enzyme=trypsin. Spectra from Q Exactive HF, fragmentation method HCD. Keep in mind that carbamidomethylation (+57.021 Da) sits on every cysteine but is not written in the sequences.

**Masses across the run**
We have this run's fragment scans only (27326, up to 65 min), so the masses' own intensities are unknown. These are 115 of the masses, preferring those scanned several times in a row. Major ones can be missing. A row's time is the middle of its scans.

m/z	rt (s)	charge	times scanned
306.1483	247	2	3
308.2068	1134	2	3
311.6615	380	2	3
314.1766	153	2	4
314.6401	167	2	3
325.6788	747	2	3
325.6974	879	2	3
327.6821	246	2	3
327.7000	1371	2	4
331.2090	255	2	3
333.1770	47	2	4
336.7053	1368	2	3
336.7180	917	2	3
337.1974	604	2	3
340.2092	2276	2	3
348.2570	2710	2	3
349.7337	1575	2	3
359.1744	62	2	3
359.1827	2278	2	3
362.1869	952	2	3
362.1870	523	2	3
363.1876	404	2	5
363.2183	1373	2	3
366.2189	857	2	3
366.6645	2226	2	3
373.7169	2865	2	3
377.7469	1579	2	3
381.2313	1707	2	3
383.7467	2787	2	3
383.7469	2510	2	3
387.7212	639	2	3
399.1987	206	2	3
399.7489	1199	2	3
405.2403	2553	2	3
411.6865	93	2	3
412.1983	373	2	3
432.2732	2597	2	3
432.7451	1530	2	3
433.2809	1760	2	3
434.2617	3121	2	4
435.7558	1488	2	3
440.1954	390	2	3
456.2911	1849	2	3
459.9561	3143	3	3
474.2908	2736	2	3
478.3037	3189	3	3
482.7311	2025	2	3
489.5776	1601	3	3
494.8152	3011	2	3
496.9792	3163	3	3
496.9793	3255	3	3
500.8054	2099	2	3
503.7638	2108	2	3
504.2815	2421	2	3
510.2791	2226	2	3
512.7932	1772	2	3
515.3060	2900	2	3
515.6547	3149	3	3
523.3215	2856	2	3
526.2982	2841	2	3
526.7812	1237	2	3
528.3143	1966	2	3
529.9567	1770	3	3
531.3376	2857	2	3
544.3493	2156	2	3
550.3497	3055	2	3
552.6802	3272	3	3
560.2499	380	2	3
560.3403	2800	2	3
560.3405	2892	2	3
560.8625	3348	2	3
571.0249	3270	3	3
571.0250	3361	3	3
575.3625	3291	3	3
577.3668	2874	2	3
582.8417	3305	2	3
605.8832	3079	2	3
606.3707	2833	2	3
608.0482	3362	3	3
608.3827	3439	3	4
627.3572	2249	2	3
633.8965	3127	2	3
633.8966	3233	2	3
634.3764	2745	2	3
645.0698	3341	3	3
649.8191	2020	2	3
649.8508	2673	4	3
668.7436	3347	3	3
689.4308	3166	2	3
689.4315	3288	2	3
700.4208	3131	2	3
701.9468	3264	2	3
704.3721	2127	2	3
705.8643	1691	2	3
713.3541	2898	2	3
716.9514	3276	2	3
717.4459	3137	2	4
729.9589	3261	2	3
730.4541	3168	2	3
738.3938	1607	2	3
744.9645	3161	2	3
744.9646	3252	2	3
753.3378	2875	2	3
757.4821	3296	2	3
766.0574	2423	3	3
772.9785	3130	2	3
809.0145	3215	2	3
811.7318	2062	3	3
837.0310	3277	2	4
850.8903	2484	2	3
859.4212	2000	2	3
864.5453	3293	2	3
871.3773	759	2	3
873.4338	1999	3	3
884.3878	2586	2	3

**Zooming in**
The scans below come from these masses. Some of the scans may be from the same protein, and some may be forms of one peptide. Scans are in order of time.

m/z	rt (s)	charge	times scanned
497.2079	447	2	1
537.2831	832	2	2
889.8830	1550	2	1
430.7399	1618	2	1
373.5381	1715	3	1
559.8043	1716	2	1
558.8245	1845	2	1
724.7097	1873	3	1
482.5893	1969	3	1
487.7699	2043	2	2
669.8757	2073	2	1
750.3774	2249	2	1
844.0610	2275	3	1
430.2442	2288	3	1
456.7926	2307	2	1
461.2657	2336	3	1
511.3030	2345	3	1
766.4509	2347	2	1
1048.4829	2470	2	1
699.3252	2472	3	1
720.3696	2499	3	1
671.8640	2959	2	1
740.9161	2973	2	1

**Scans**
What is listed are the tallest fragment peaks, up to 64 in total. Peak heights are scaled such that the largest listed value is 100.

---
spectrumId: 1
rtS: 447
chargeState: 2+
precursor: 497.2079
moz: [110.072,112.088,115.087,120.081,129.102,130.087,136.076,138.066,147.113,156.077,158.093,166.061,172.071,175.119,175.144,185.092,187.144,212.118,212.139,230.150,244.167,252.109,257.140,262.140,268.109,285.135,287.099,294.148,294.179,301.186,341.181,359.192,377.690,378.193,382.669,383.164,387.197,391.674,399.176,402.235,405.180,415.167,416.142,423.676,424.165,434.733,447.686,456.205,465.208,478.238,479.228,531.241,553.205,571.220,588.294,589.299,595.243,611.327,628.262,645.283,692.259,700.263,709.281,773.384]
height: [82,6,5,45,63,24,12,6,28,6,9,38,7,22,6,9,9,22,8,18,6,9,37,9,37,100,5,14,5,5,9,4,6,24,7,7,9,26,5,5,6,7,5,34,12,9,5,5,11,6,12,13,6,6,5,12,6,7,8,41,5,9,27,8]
Interpreted peaks:
mz,ion
147.113,y1 +K
294.148,y2 +M[+15.9949]
595.243,y5 +GDE
709.281,y6 +N
423.676,y7++ +H
285.135,b2 +FH
399.176,b3 +N
456.205,b4 +G
571.220,b5 +D
700.263,b6 +E
129.102,y1-H2O
130.087,y1-NH3
230.150,y2-CH4SO
359.192,y3-CH4SO
405.180,y3-H2O
531.241,y5-CH4SO
645.283,y6-CH4SO
692.259,y6-NH3
391.674,y7-CH4SO++
415.167,y7-NH3++
553.205,b5-H2O
257.140,a2
465.208,precursor-CH4SO++
172.071,int NG
252.109,int HN
287.099,int NGD
416.142,int NGDE
110.072,imm H
120.081,imm F
Assignment: FHNGDEM[+15.9949]K 99%

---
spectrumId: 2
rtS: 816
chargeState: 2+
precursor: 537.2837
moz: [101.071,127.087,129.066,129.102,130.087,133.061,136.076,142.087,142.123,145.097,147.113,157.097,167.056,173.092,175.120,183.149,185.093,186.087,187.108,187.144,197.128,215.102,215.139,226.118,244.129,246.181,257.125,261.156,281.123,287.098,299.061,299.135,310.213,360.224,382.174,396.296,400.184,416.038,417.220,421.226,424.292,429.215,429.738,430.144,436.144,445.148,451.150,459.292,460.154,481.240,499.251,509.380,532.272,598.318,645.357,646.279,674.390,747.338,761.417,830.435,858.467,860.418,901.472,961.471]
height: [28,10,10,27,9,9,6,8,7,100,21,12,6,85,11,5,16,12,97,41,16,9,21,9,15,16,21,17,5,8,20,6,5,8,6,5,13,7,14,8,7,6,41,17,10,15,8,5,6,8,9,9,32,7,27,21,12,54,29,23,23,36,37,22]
Interpreted peaks:
mz,ion
147.113,y1 +K
246.181,y2 +V
532.272,y5 +GND
645.357,y6 +I
830.435,y8 +GQ
901.472,y9 +A
173.092,b2 +TA
244.129,b3 +A
129.102,y1-H2O
130.087,y1-NH3
226.118,b3-H2O
145.097,a2
257.125,int AGQ
287.098,int GND
400.184,int IGND
101.071,imm Q
Assignment: TAAGQIGNDVK 99%

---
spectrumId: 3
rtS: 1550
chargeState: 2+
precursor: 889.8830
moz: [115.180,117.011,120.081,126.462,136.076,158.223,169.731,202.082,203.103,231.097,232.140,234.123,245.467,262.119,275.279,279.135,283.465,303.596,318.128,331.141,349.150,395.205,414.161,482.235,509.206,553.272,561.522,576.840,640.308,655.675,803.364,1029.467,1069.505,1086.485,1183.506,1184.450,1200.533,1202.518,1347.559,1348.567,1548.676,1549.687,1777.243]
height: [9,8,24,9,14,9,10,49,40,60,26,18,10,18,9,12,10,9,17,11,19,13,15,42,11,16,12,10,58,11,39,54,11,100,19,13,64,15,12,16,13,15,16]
Interpreted peaks:
mz,ion
232.140,y2 +GR
395.205,y3 +Y
482.235,y4 +S
553.272,y5 +A
640.308,y6 +S
803.364,y7 +Y
1029.467,y9 +PE
1086.485,y10 +G
1200.533,y11 +N
1548.676,y14 +SNF
231.097,b2 +TE
318.128,b3 +S
1183.506,y11-NH3
414.161,b4-H2O
203.103,a2
202.082,int SN
234.123,int NF-CO
262.119,int NF
331.141,int SNF-H2O
349.150,int SNF
120.081,imm F
136.076,imm Y
1549.687,y14 13C
Assignment: TESNFNGPEYSASYGR 99%

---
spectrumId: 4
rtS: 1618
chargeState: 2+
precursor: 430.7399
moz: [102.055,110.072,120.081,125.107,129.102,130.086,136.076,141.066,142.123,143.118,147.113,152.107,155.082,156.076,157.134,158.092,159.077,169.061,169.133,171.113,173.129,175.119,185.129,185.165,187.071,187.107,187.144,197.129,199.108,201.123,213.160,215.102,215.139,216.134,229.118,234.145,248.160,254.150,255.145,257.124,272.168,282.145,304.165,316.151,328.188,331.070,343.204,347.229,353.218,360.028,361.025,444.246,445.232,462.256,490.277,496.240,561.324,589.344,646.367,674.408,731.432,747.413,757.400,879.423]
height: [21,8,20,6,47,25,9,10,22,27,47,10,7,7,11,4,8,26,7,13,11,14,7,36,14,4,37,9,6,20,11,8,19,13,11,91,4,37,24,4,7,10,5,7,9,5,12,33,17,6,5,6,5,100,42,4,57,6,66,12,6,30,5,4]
Interpreted peaks:
mz,ion
147.113,y1 +K
234.145,y2 +S
347.229,y3 +L
462.256,y4 +D
561.324,y5 +V
674.408,y6 +L
731.432,y7 +G
187.071,b2 +EG
129.102,y1-H2O
130.086,y1-NH3
216.134,y2-H2O
444.246,y4-H2O
445.232,y4-NH3
169.061,b2-H2O
282.145,b3-H2O
496.240,b5-H2O
102.055,a1
159.077,a2
143.118,int GL-CO
171.113,int GL
173.129,int LS-CO
185.165,int LV-CO
187.107,int VD-CO
201.123,int LS
213.160,int LV
215.102,int VD
229.118,int DL
316.151,int DLS
328.188,int LVD
Assignment: EGLVDLSK 99%

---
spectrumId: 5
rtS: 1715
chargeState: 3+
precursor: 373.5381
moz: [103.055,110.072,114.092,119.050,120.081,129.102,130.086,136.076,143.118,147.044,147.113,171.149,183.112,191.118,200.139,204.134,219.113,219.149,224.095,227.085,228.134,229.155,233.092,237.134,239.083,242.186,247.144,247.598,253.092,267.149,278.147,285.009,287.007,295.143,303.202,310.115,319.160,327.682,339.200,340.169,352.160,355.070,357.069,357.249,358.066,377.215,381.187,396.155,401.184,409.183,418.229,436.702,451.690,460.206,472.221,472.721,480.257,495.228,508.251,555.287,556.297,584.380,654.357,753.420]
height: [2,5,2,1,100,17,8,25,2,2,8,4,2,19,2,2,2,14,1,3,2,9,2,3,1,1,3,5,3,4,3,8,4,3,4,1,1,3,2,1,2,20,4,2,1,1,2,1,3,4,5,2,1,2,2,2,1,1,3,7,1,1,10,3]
Interpreted peaks:
mz,ion
147.113,y1 +K
303.202,y3 +GV
418.229,y4 +D
555.287,y5 +H
278.147,y5++
654.357,y6 +V
327.682,y6++
753.420,y7 +V
377.215,y7++
219.113,b2 +AF
129.102,y1-H2O
130.086,y1-NH3
229.155,y2-NH3
191.118,a2
219.149,int FV-CO
237.134,int VH
247.144,int FV
253.092,int HD
267.149,int FF-CO
295.143,int FF
310.115,int HDG
352.160,int VHD
409.183,int VHDG
110.072,imm H
120.081,imm F
Assignment: AFFVVHDGVK 99%

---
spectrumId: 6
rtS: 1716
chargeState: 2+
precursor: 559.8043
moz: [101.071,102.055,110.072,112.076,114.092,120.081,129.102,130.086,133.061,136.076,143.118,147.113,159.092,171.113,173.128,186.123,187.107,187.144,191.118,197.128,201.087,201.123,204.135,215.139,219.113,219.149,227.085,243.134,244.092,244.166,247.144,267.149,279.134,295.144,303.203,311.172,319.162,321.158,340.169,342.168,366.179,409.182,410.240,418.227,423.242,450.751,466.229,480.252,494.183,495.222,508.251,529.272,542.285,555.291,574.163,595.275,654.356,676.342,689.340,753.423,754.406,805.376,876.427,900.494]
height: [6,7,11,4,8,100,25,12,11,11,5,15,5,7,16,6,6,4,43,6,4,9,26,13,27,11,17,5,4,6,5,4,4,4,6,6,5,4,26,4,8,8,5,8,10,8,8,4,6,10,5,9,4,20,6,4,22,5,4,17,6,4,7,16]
Same neutral mass as scan 5, in a different charge state and at about the same time. The peaks in common include scan 5's b2, y1, y3, y4, y5, y6 and y7.
Interpreted peaks:
mz,ion
147.113,y1 +K
303.203,y3 +GV
418.227,y4 +D
555.291,y5 +H
654.356,y6 +V
753.423,y7 +V
900.494,y8 +F
450.751,y8++
219.113,b2 +AF
366.179,b3 +F
129.102,y1-H2O
130.086,y1-NH3
191.118,a2
219.149,int FV-CO
247.144,int FV
267.149,int FF-CO
295.144,int FF
409.182,int VHDG
110.072,imm H
120.081,imm F
Assignment: AFFVVHDGVK 95%

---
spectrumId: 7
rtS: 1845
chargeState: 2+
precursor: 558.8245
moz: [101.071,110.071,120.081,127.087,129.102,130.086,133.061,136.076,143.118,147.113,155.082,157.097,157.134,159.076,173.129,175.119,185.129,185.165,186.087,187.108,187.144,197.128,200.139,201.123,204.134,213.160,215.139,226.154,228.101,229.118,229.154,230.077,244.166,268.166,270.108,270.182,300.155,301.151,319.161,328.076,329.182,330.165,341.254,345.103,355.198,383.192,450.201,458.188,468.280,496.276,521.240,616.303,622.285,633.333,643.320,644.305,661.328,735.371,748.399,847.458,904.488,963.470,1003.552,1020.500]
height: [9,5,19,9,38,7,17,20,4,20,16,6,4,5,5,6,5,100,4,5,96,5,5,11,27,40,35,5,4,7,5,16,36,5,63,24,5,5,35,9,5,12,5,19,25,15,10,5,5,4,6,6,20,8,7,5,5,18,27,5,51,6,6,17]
Interpreted peaks:
mz,ion
147.113,y1 +K
244.166,y2 +P
748.399,y7
904.488,y9 +GV
1003.552,y10 +V
213.160,b2 +IV
270.182,b3 +G
129.102,y1-H2O
130.086,y1-NH3
226.154,y2-H2O
185.165,a2
268.166,int GLP
136.076,imm Y
Assignment: IVGVGYNGLPK 99%

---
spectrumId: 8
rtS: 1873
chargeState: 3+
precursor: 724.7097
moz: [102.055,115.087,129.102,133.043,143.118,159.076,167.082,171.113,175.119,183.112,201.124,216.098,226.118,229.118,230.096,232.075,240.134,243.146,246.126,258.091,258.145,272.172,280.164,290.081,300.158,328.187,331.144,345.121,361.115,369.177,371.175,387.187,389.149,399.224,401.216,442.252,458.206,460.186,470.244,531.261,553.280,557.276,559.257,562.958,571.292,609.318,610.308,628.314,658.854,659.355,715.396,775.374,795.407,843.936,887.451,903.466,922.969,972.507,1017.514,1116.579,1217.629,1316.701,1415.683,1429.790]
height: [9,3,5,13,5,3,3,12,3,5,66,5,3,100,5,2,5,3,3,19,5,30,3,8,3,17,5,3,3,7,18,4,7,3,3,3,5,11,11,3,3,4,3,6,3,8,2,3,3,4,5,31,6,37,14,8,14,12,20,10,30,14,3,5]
Interpreted peaks:
mz,ion
175.119,y1 +R
272.172,y2 +P
401.216,y3 +E
775.374,y6 +PNY
903.466,y7 +K
1017.514,y8 +N
1116.579,y9 +V
1217.629,y10 +T
609.318,y10++
1316.701,y11 +V
658.854,y11++
1429.790,y12 +L
715.396,y12++
795.407,y13++ +C
843.936,y14++ +P
887.451,y15++ +S
922.969,y16++ +A
972.507,y17++ +V
229.118,b2 +VE
328.187,b3 +V
399.224,b4 +A
201.124,a2
143.118,int VA-CO
159.076,int AS
171.113,int VA
230.096,int PC-CO
240.134,int VAS-H2O
243.146,int NK
258.091,int PC
258.145,int VAS
345.121,int SPC
371.175,int PCL
387.187,int EVAS
458.206,int SPCL
470.244,int PCLV
571.292,int PCLVT
102.055,imm E
133.043,imm C(cam)
659.355,y11++ 13C
Assignment: VEVASPCLVTVNKPNYEPR 99%

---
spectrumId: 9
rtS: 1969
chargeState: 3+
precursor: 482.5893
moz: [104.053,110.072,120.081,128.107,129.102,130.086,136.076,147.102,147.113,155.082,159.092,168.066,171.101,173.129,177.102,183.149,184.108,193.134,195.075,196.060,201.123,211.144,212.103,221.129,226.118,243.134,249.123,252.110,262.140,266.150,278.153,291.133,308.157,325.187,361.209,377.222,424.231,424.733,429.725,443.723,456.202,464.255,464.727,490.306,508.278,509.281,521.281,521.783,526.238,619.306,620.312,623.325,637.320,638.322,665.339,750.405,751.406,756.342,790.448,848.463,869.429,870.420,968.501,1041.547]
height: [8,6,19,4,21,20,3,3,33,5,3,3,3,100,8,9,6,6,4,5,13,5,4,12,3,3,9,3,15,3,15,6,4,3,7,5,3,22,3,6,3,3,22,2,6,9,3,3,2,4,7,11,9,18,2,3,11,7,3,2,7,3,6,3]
Interpreted peaks:
mz,ion
147.113,y1 +K
278.153,y2 +M
377.222,y3 +V
490.306,y4 +I
790.448,y7 +NSV
464.255,y8++ +H
1041.547,y10 +GG
521.281,y10++
623.325,y12++ +GF
201.123,b2 +SL
129.102,y1-H2O
130.086,y1-NH3
173.129,a2
252.110,int HN
104.053,imm M
110.072,imm H
120.081,imm F
521.783,y10++ 13C
Assignment: SLGFGGHNSVIVMK 99%

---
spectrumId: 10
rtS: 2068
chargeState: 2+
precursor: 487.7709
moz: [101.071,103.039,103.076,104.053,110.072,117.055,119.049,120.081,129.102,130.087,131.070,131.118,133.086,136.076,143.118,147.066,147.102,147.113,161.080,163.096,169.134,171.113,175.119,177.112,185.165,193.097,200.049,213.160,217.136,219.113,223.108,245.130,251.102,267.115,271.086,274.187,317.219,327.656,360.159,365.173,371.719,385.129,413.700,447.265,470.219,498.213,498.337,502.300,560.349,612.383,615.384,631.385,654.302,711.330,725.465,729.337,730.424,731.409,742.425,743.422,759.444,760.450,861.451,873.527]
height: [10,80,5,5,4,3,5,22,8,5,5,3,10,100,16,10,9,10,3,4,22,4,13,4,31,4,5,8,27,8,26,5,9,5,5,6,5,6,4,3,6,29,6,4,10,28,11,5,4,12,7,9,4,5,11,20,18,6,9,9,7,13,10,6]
Interpreted peaks:
mz,ion
175.119,y1 +R
274.187,y2 +V
502.300,y4 +VE
615.384,y5 +I
861.451,y7 +MD
245.130,b2 +IM
360.159,b3 +D
217.136,a2
104.053,imm M
Assignment: IMDIVEVR 85%

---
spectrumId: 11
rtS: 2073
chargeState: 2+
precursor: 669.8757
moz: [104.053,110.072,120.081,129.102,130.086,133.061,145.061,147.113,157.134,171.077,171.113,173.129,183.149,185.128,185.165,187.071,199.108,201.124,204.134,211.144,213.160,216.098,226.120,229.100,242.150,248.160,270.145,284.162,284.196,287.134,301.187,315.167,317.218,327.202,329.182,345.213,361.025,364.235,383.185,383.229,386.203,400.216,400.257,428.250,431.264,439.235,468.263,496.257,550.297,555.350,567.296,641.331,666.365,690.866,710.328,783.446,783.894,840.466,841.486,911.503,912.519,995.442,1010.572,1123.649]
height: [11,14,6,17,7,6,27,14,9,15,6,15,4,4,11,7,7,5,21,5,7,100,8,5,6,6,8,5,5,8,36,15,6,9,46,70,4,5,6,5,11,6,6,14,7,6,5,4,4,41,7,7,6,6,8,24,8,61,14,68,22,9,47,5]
Interpreted peaks:
mz,ion
147.113,y1 +K
248.160,y2 +T
345.213,y3 +P
555.350,y5 +PL
783.446,y7 +PM
840.466,y8 +G
911.503,y9 +A
1010.572,y10 +V
1123.649,y11 +I
145.061,b2 +SG
216.098,b3 +A
329.182,b4 +I
428.250,b5 +V
129.102,y1-H2O
130.086,y1-NH3
327.202,y3-H2O
301.187,a4
400.257,a5
157.134,int AI-CO
171.113,int VA
183.149,int PL-CO
185.128,int AI
185.165,int IV-CO
199.108,int PT
211.144,int PL
213.160,int IV
226.120,int AGP
229.100,int PM
242.150,int GAI
284.196,int AIV
439.235,int PMPL
104.053,imm M
Assignment: SGAIVAGPMPLPTK 99%
Further peaks fit a co-eluting peptide: LIHGECMATVGEVGNSEHNLVNIGK [z=4] - y2 204.134, y3 317.218, b3 364.235, y4 431.264, b5 550.297, b6 710.328

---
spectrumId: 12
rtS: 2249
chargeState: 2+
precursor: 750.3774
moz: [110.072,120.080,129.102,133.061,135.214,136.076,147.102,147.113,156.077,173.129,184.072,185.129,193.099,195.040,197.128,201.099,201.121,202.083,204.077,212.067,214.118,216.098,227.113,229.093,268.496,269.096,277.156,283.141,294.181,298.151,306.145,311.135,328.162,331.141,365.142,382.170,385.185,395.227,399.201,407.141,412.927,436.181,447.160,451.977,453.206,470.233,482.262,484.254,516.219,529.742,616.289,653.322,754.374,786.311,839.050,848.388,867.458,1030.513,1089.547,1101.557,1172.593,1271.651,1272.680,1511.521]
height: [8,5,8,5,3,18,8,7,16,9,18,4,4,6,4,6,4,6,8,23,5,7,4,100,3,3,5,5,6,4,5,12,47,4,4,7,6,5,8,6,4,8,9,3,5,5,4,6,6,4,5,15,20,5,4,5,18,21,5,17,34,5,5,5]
Interpreted peaks:
mz,ion
147.113,y1 +K
294.181,y2 +F
395.227,y3 +T
482.262,y4 +S
653.322,y6 +GN
754.374,y7 +T
867.458,y8 +I
1030.513,y9 +Y
1101.557,y10 +A
1172.593,y11 +A
1271.651,y12 +V
229.093,b2 +NN
328.162,b3 +V
399.201,b4 +A
470.233,b5 +A
129.102,y1-H2O
277.156,y2-NH3
212.067,b2-NH3
311.135,b3-NH3
382.170,b4-NH3
453.206,b5-NH3
201.099,a2
184.072,int NS-H2O
202.083,int NS
214.118,int NV
306.145,int AAY
120.080,imm F
136.076,imm Y
Assignment: NNVAAYITGNSTFK 99%

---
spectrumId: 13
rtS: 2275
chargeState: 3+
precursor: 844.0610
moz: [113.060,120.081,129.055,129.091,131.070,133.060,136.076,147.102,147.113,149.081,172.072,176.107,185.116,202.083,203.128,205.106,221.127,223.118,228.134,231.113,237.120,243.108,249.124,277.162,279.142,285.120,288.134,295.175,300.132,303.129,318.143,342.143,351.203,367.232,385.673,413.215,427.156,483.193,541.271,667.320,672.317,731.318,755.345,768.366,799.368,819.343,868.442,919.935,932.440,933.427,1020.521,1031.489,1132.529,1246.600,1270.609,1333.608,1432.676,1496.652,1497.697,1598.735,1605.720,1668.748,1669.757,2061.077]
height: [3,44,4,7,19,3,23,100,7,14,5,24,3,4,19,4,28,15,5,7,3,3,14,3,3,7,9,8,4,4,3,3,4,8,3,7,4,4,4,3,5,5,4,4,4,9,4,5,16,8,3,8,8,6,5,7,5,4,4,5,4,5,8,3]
Interpreted peaks:
mz,ion
147.113,y1 +K
413.215,y3 +HE
541.271,y4 +Q
672.317,y5 +M
819.343,y6 +M[+15.9949]
932.440,y7 +I
1031.489,y8 +V
1132.529,y9 +T
1246.600,y10 +N
1333.608,y11 +S
667.320,y11++
799.368,y13++ +TY
1668.748,y14 +A
919.935,y16++ +GI
249.124,b2 +FT
933.427,b11
1598.735,b17
755.345,y6-CH4SO
1432.676,y12-CH4SO
231.113,b2-H2O
288.134,b3-H2O
731.318,b9-H2O
221.127,a2
172.072,int NG
202.083,int SN
243.108,int GAN
285.120,int SNT-H2O
303.129,int SNT
120.081,imm F
136.076,imm Y
1669.757,y14 13C
Assignment: FTGSGGANGIATYSNTVIM[+15.9949]MQHEK 85% or FTGSGGANGIATYSNTVIMM[+15.9949]QHEK 10%
The fragments leave the site open.

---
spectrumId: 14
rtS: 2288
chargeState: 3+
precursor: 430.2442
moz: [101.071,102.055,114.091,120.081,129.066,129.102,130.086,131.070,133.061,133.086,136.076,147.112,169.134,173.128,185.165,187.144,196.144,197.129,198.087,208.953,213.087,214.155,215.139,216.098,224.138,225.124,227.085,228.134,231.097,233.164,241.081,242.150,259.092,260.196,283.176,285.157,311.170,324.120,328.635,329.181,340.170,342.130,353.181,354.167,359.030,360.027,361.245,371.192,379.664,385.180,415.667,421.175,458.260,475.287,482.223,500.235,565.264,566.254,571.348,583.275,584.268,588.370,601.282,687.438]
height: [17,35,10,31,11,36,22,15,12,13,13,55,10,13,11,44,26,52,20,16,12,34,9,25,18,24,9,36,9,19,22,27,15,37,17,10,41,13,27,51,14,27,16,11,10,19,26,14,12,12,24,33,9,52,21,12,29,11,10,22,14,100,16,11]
Interpreted peaks:
mz,ion
147.112,y1 +K
260.196,y2 +I
361.245,y3 +T
475.287,y4 +N
588.370,y5 +L
687.438,y6 +V
242.150,b2 +QI
371.192,b3 +E
500.235,b4 +E
601.282,b5 +T
129.102,y1-H2O
130.086,y1-NH3
458.260,y4-NH3
571.348,y5-NH3
224.138,b2-H2O
225.124,b2-NH3
353.181,b3-H2O
354.167,b3-NH3
482.223,b4-H2O
583.275,b5-H2O
101.071,a1
214.155,a2
311.170,int LNT-H2O
329.181,int LNT
102.055,imm E
Assignment: QIEETVLNTIK selected as M+1 99%

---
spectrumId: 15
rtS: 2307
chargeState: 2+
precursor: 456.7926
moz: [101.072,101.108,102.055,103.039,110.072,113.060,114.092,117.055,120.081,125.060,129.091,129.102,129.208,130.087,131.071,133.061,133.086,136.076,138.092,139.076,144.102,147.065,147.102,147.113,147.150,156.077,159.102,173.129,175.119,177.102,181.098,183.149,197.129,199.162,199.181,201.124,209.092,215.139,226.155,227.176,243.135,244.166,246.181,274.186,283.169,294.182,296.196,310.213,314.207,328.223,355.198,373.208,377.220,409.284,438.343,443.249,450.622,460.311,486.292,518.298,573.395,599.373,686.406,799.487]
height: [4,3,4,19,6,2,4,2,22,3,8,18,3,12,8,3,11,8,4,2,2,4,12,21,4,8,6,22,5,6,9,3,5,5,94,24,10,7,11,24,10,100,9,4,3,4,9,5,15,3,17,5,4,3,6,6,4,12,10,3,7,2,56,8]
Interpreted peaks:
mz,ion
147.113,y1 +K
244.166,y2 +P
373.208,y3 +E
486.292,y4 +L
599.373,y5 +I
686.406,y6 +S
799.487,y7 +L
227.176,b2 +LL
314.207,b3 +S
129.102,y1-H2O
130.087,y1-NH3
226.155,y2-H2O
355.198,y3-H2O
296.196,b3-H2O
409.284,b4-H2O
199.181,a2
173.129,int LS-CO
201.124,int LS
215.139,int LE-CO
243.135,int LE
443.249,int SILE
101.108,imm K
102.055,imm E
Assignment: LLSILEPK 99%

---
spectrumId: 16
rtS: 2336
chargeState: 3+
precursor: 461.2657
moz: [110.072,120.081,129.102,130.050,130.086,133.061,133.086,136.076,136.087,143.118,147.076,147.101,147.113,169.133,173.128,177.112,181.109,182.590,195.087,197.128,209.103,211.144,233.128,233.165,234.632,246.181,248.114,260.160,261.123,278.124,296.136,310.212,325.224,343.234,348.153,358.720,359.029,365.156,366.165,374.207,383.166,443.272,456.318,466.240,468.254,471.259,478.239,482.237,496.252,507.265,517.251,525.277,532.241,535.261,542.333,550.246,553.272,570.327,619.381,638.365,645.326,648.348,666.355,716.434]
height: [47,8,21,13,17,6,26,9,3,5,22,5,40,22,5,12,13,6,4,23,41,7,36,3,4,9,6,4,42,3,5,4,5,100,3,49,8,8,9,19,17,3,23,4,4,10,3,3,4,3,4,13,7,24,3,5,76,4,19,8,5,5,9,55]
Interpreted peaks:
mz,ion
147.113,y1 +K
246.181,y2 +V
343.234,y3 +P
456.318,y4 +L
619.381,y5 +Y
716.434,y6 +P
358.720,y6++
209.103,b2 +HA
296.136,b3 +S
383.166,b4 +S
496.252,b5 +L
553.272,b6 +G
666.355,b7 +L
129.102,y1-H2O
130.086,y1-NH3
325.224,y3-H2O
278.124,b3-H2O
365.156,b4-H2O
478.239,b5-H2O
535.261,b6-H2O
648.348,b7-H2O
181.109,a2
468.254,a5
525.277,a6
638.365,a7
169.133,int PV-CO
197.128,int PV
211.144,int LP
233.128,int PY-CO
261.123,int PY
310.212,int LPV
374.207,int LPY
471.259,int PYLP
570.327,int PYLPV
110.072,imm H
136.076,imm Y
Assignment: HASSLGLPYLPVK 99%

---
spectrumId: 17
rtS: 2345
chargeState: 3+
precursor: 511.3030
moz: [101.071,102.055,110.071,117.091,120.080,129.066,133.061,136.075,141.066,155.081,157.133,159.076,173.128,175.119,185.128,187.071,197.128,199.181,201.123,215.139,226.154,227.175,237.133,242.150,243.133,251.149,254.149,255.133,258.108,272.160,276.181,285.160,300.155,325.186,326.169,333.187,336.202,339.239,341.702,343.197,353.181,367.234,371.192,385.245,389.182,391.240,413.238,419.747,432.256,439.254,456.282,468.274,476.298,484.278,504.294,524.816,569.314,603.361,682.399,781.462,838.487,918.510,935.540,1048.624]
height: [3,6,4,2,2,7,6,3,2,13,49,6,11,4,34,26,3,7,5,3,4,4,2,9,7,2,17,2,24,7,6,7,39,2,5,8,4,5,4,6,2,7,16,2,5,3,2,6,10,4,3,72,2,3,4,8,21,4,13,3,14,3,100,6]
Interpreted peaks:
mz,ion
175.119,y1 +R
333.187,y3 +SA
432.256,y4 +V
569.314,y5 +H
285.160,y5++
682.399,y6 +I
341.702,y6++
781.462,y7 +V
391.240,y7++
838.487,y8 +G
419.747,y8++
935.540,y9 +P
468.274,y9++
1048.624,y10 +L
524.816,y10++
185.128,b2 +IA
242.150,b3 +G
371.192,b4 +E
484.278,b5 +L
918.510,y9-NH3
353.181,b4-H2O
157.133,a2
343.197,a4
456.282,a5
101.071,int AG-CO
129.066,int AG
141.066,int SA-H2O
155.081,int PG
159.076,int SA
187.071,int GE
199.181,int LL-CO
215.139,int EL-CO
227.175,int LL
237.133,int HV
243.133,int EL
251.149,int IH
254.149,int PGV
258.108,int AGE
300.155,int GEL
367.234,int LPGV
413.238,int GELL
504.294,int PGVIH
603.361,int PGVIHV
102.055,imm E
110.071,imm H
Assignment: IAGELLPGVIHVSAR 99%

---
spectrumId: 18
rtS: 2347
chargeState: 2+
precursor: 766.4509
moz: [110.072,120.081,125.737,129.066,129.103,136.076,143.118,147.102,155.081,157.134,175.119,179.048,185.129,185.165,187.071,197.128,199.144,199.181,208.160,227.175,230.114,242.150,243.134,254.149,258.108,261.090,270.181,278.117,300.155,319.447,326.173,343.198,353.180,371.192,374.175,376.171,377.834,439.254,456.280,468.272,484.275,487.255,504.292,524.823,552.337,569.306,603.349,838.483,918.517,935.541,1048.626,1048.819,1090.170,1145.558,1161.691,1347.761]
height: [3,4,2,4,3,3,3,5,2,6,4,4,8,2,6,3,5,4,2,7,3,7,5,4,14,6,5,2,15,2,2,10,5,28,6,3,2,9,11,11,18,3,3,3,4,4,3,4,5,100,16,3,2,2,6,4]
The same neutral mass as scan 17, in a different charge state and at about the same time. Recurring here: scan 17's b5, y1, y5, y8, y9, y9++, y10 and y10++.
Interpreted peaks:
mz,ion
175.119,y1 +R
569.306,y5
838.483,y8 +GVI
935.541,y9 +P
468.272,y9++
1048.626,y10 +L
524.823,y10++
1161.691,y11 +L
1347.761,y13 +GE
185.129,b2 +IA
242.150,b3 +G
371.192,b4 +E
484.275,b5 +L
918.517,y9-NH3
353.180,b4-H2O
157.134,a2
343.198,a4
456.280,a5
129.066,int AG
155.081,int PG
187.071,int GE
199.181,int LL-CO
227.175,int LL
243.134,int EL
254.149,int PGV
258.108,int AGE
270.181,int GVI
300.155,int GEL
504.292,int PGVIH
110.072,imm H
Assignment: IAGELLPGVIHVSAR 99%

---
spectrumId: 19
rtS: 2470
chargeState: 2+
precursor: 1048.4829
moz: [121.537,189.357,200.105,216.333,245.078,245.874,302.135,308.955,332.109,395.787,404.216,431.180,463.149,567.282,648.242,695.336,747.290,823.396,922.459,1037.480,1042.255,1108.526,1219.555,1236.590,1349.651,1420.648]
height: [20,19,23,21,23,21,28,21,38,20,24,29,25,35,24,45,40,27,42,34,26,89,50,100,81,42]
Interpreted peaks:
mz,ion
404.216,y3 +QEK
567.282,y4 +Y
695.336,y5 +Q
823.396,y6 +Q
922.459,y7 +V
1037.480,y8 +D
1108.526,y9 +A
1236.590,y10 +Q
1349.651,y11 +L
302.135,b3 +VSD
431.180,b4 +E
747.290,b7 +MNA
1219.555,y10-NH3
200.105,int QA
245.078,int DE
332.109,int SDE
463.149,int SDEM
Assignment: VSDEMNALQADVQQYQEK 99%

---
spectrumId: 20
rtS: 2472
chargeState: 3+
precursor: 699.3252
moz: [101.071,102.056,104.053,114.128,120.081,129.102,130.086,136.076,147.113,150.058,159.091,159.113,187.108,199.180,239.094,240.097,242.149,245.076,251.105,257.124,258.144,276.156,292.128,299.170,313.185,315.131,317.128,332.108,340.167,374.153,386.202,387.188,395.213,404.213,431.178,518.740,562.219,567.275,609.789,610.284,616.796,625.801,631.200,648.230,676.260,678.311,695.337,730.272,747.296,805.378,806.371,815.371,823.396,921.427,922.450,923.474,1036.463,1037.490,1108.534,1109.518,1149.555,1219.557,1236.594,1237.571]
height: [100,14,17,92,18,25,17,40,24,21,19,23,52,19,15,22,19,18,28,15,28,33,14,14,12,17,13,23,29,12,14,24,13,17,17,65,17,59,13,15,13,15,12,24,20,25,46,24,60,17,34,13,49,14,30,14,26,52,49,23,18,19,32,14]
Same neutral mass as scan 19, at another charge and at about the same time. Recurring here: that scan's b7, y3, y4, y5, y6, y8, y9 and y10.
Interpreted peaks:
mz,ion
147.113,y1 +K
276.156,y2 +E
404.213,y3 +Q
567.275,y4 +Y
695.337,y5 +Q
823.396,y6 +Q
1037.490,y8 +DV
1108.534,y9 +A
1236.594,y10 +Q
187.108,b2 +VS
431.178,b4 +DE
562.219,b5 +M
676.260,b6 +N
747.296,b7 +A
129.102,y1-H2O
130.086,y1-NH3
258.144,y2-H2O
386.202,y3-H2O
387.188,y3-NH3
678.311,y5-NH3
805.378,y6-H2O
806.371,y6-NH3
1219.557,y10-NH3
609.789,y10-H2O++
610.284,y10-NH3++
730.272,b7-NH3
159.113,a2
242.149,int LQ
245.076,int DE
257.124,int QQ
292.128,int QY
299.170,int NAL
313.185,int ALQ
315.131,int QAD
317.128,int MNA
332.108,int SDE
101.071,imm Q
102.056,imm E
104.053,imm M
136.076,imm Y
Assignment: VSDEMNALQADVQQYQEK 99%

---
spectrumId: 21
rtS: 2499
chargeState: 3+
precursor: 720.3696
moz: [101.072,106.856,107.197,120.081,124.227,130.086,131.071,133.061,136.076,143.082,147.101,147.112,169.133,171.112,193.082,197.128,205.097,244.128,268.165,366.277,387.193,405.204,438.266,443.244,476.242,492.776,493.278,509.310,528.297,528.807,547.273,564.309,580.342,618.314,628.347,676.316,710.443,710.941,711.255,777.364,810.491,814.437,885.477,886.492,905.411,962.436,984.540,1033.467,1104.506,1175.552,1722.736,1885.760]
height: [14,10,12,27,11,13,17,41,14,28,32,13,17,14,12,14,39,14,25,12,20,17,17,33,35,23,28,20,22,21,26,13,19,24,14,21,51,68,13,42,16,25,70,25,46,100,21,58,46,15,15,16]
Interpreted peaks:
mz,ion
147.112,y1 +K
405.204,y3 +EE
547.273,y5 +AA
676.316,y6 +E
777.364,y7 +T
905.411,y9 +GA
962.436,y10 +G
1033.467,y11 +A
1104.506,y12 +A
1175.552,y13 +A
205.097,b2 +FG
476.242,b5 +VTA
618.314,b7 +AA
814.437,b9 +PV
885.477,b10 +A
984.540,b11 +V
130.086,y1-NH3
387.193,y3-H2O
143.082,int AA
169.133,int PV-CO
171.112,int VA
197.128,int PV
244.128,int TAA
268.165,int APV
438.266,int PVAVA
120.081,imm F
Assignment: FGVTAAAPVAVAAAGGATEAAEEK 99%

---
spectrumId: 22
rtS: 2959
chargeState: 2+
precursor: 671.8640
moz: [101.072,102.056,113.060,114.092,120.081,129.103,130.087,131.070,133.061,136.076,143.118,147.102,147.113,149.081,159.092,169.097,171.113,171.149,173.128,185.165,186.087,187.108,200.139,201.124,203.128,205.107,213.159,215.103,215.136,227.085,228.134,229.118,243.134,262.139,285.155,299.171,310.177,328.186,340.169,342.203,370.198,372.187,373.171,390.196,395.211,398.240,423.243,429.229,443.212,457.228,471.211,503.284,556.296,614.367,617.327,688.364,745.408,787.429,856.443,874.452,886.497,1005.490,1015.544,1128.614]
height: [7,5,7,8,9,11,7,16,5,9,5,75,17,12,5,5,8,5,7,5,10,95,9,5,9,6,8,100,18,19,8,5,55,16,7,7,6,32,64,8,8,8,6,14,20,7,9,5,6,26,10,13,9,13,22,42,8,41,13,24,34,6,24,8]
Interpreted peaks:
mz,ion
147.113,y1 +K
262.139,y2 +D
390.196,y3 +Q
503.284,y4 +L
617.327,y5 +N
688.364,y6 +A
787.429,y7 +V
886.497,y8 +V
1015.544,y9 +E
1128.614,y10 +L
215.103,b2 +DV
328.186,b3 +L
457.228,b4 +E
556.296,b5 +V
129.103,y1-H2O
130.087,y1-NH3
372.187,y3-H2O
373.171,y3-NH3
310.177,b3-H2O
187.108,a2
143.118,int VA-CO
171.113,int VA
185.165,int VL-CO
186.087,int AN
200.139,int NL-CO
201.124,int EV-CO
213.159,int VL
215.136,int LE-CO
228.134,int NL
229.118,int EV
243.134,int LE
285.155,int VAN
299.171,int ANL
342.203,int VLE
398.240,int VANL
101.072,imm Q
102.056,imm E
Assignment: DVLEVVANLQDK 99%

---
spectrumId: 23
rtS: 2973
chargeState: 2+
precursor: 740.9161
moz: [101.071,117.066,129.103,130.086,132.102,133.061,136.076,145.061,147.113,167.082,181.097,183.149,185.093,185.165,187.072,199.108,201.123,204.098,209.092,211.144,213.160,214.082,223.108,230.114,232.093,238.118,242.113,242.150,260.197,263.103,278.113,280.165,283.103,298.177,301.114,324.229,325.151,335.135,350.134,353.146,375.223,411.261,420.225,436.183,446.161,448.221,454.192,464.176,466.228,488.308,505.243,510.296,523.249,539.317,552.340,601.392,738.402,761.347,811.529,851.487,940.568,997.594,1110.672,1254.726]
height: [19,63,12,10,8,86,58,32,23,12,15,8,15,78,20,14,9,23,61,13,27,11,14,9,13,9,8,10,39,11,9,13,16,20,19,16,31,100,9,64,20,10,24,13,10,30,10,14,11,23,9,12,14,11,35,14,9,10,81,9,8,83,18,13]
Interpreted peaks:
mz,ion
147.113,y1 +K
260.197,y2 +I
375.223,y3 +D
488.308,y4 +L
601.392,y5 +L
811.529,y7 +PL
940.568,y8 +E
997.594,y9 +G
1110.672,y10 +L
1254.726,y12 +GS
129.103,y1-H2O
130.086,y1-NH3
209.092,b2-H2O
353.146,b4-H2O
466.228,b5-H2O
523.249,b6-H2O
199.108,a2
242.113,int PGS
324.229,int PLL
552.340,int PLLLD
Assignment: EPGSLGEPLLLDIK 99%

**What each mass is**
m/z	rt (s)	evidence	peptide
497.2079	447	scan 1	FHNGDEM[+15.9949]K
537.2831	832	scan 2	TAAGQIGNDVK
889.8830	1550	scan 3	TESNFNGPEYSASYGR
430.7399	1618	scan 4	EGLVDLSK
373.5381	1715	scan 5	AFFVVHDGVK
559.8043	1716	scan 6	AFFVVHDGVK
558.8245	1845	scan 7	IVGVGYNGLPK
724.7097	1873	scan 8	VEVASPCLVTVNKPNYEPR
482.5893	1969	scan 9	SLGFGGHNSVIVMK
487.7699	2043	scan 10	IMDIVEVR
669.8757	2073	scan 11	SGAIVAGPMPLPTK
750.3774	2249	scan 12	NNVAAYITGNSTFK
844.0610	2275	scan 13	FTGSGGANGIATYSNTVIM[+15.9949]MQHEK (site uncertain)
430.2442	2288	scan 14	QIEETVLNTIK selected as M+1
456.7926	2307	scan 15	LLSILEPK
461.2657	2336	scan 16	HASSLGLPYLPVK
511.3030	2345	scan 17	IAGELLPGVIHVSAR
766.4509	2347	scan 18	IAGELLPGVIHVSAR
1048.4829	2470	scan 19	VSDEMNALQADVQQYQEK
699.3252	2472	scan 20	VSDEMNALQADVQQYQEK
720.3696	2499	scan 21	FGVTAAAPVAVAAAGGATEAAEEK
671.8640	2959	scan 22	DVLEVVANLQDK
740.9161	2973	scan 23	EPGSLGEPLLLDIK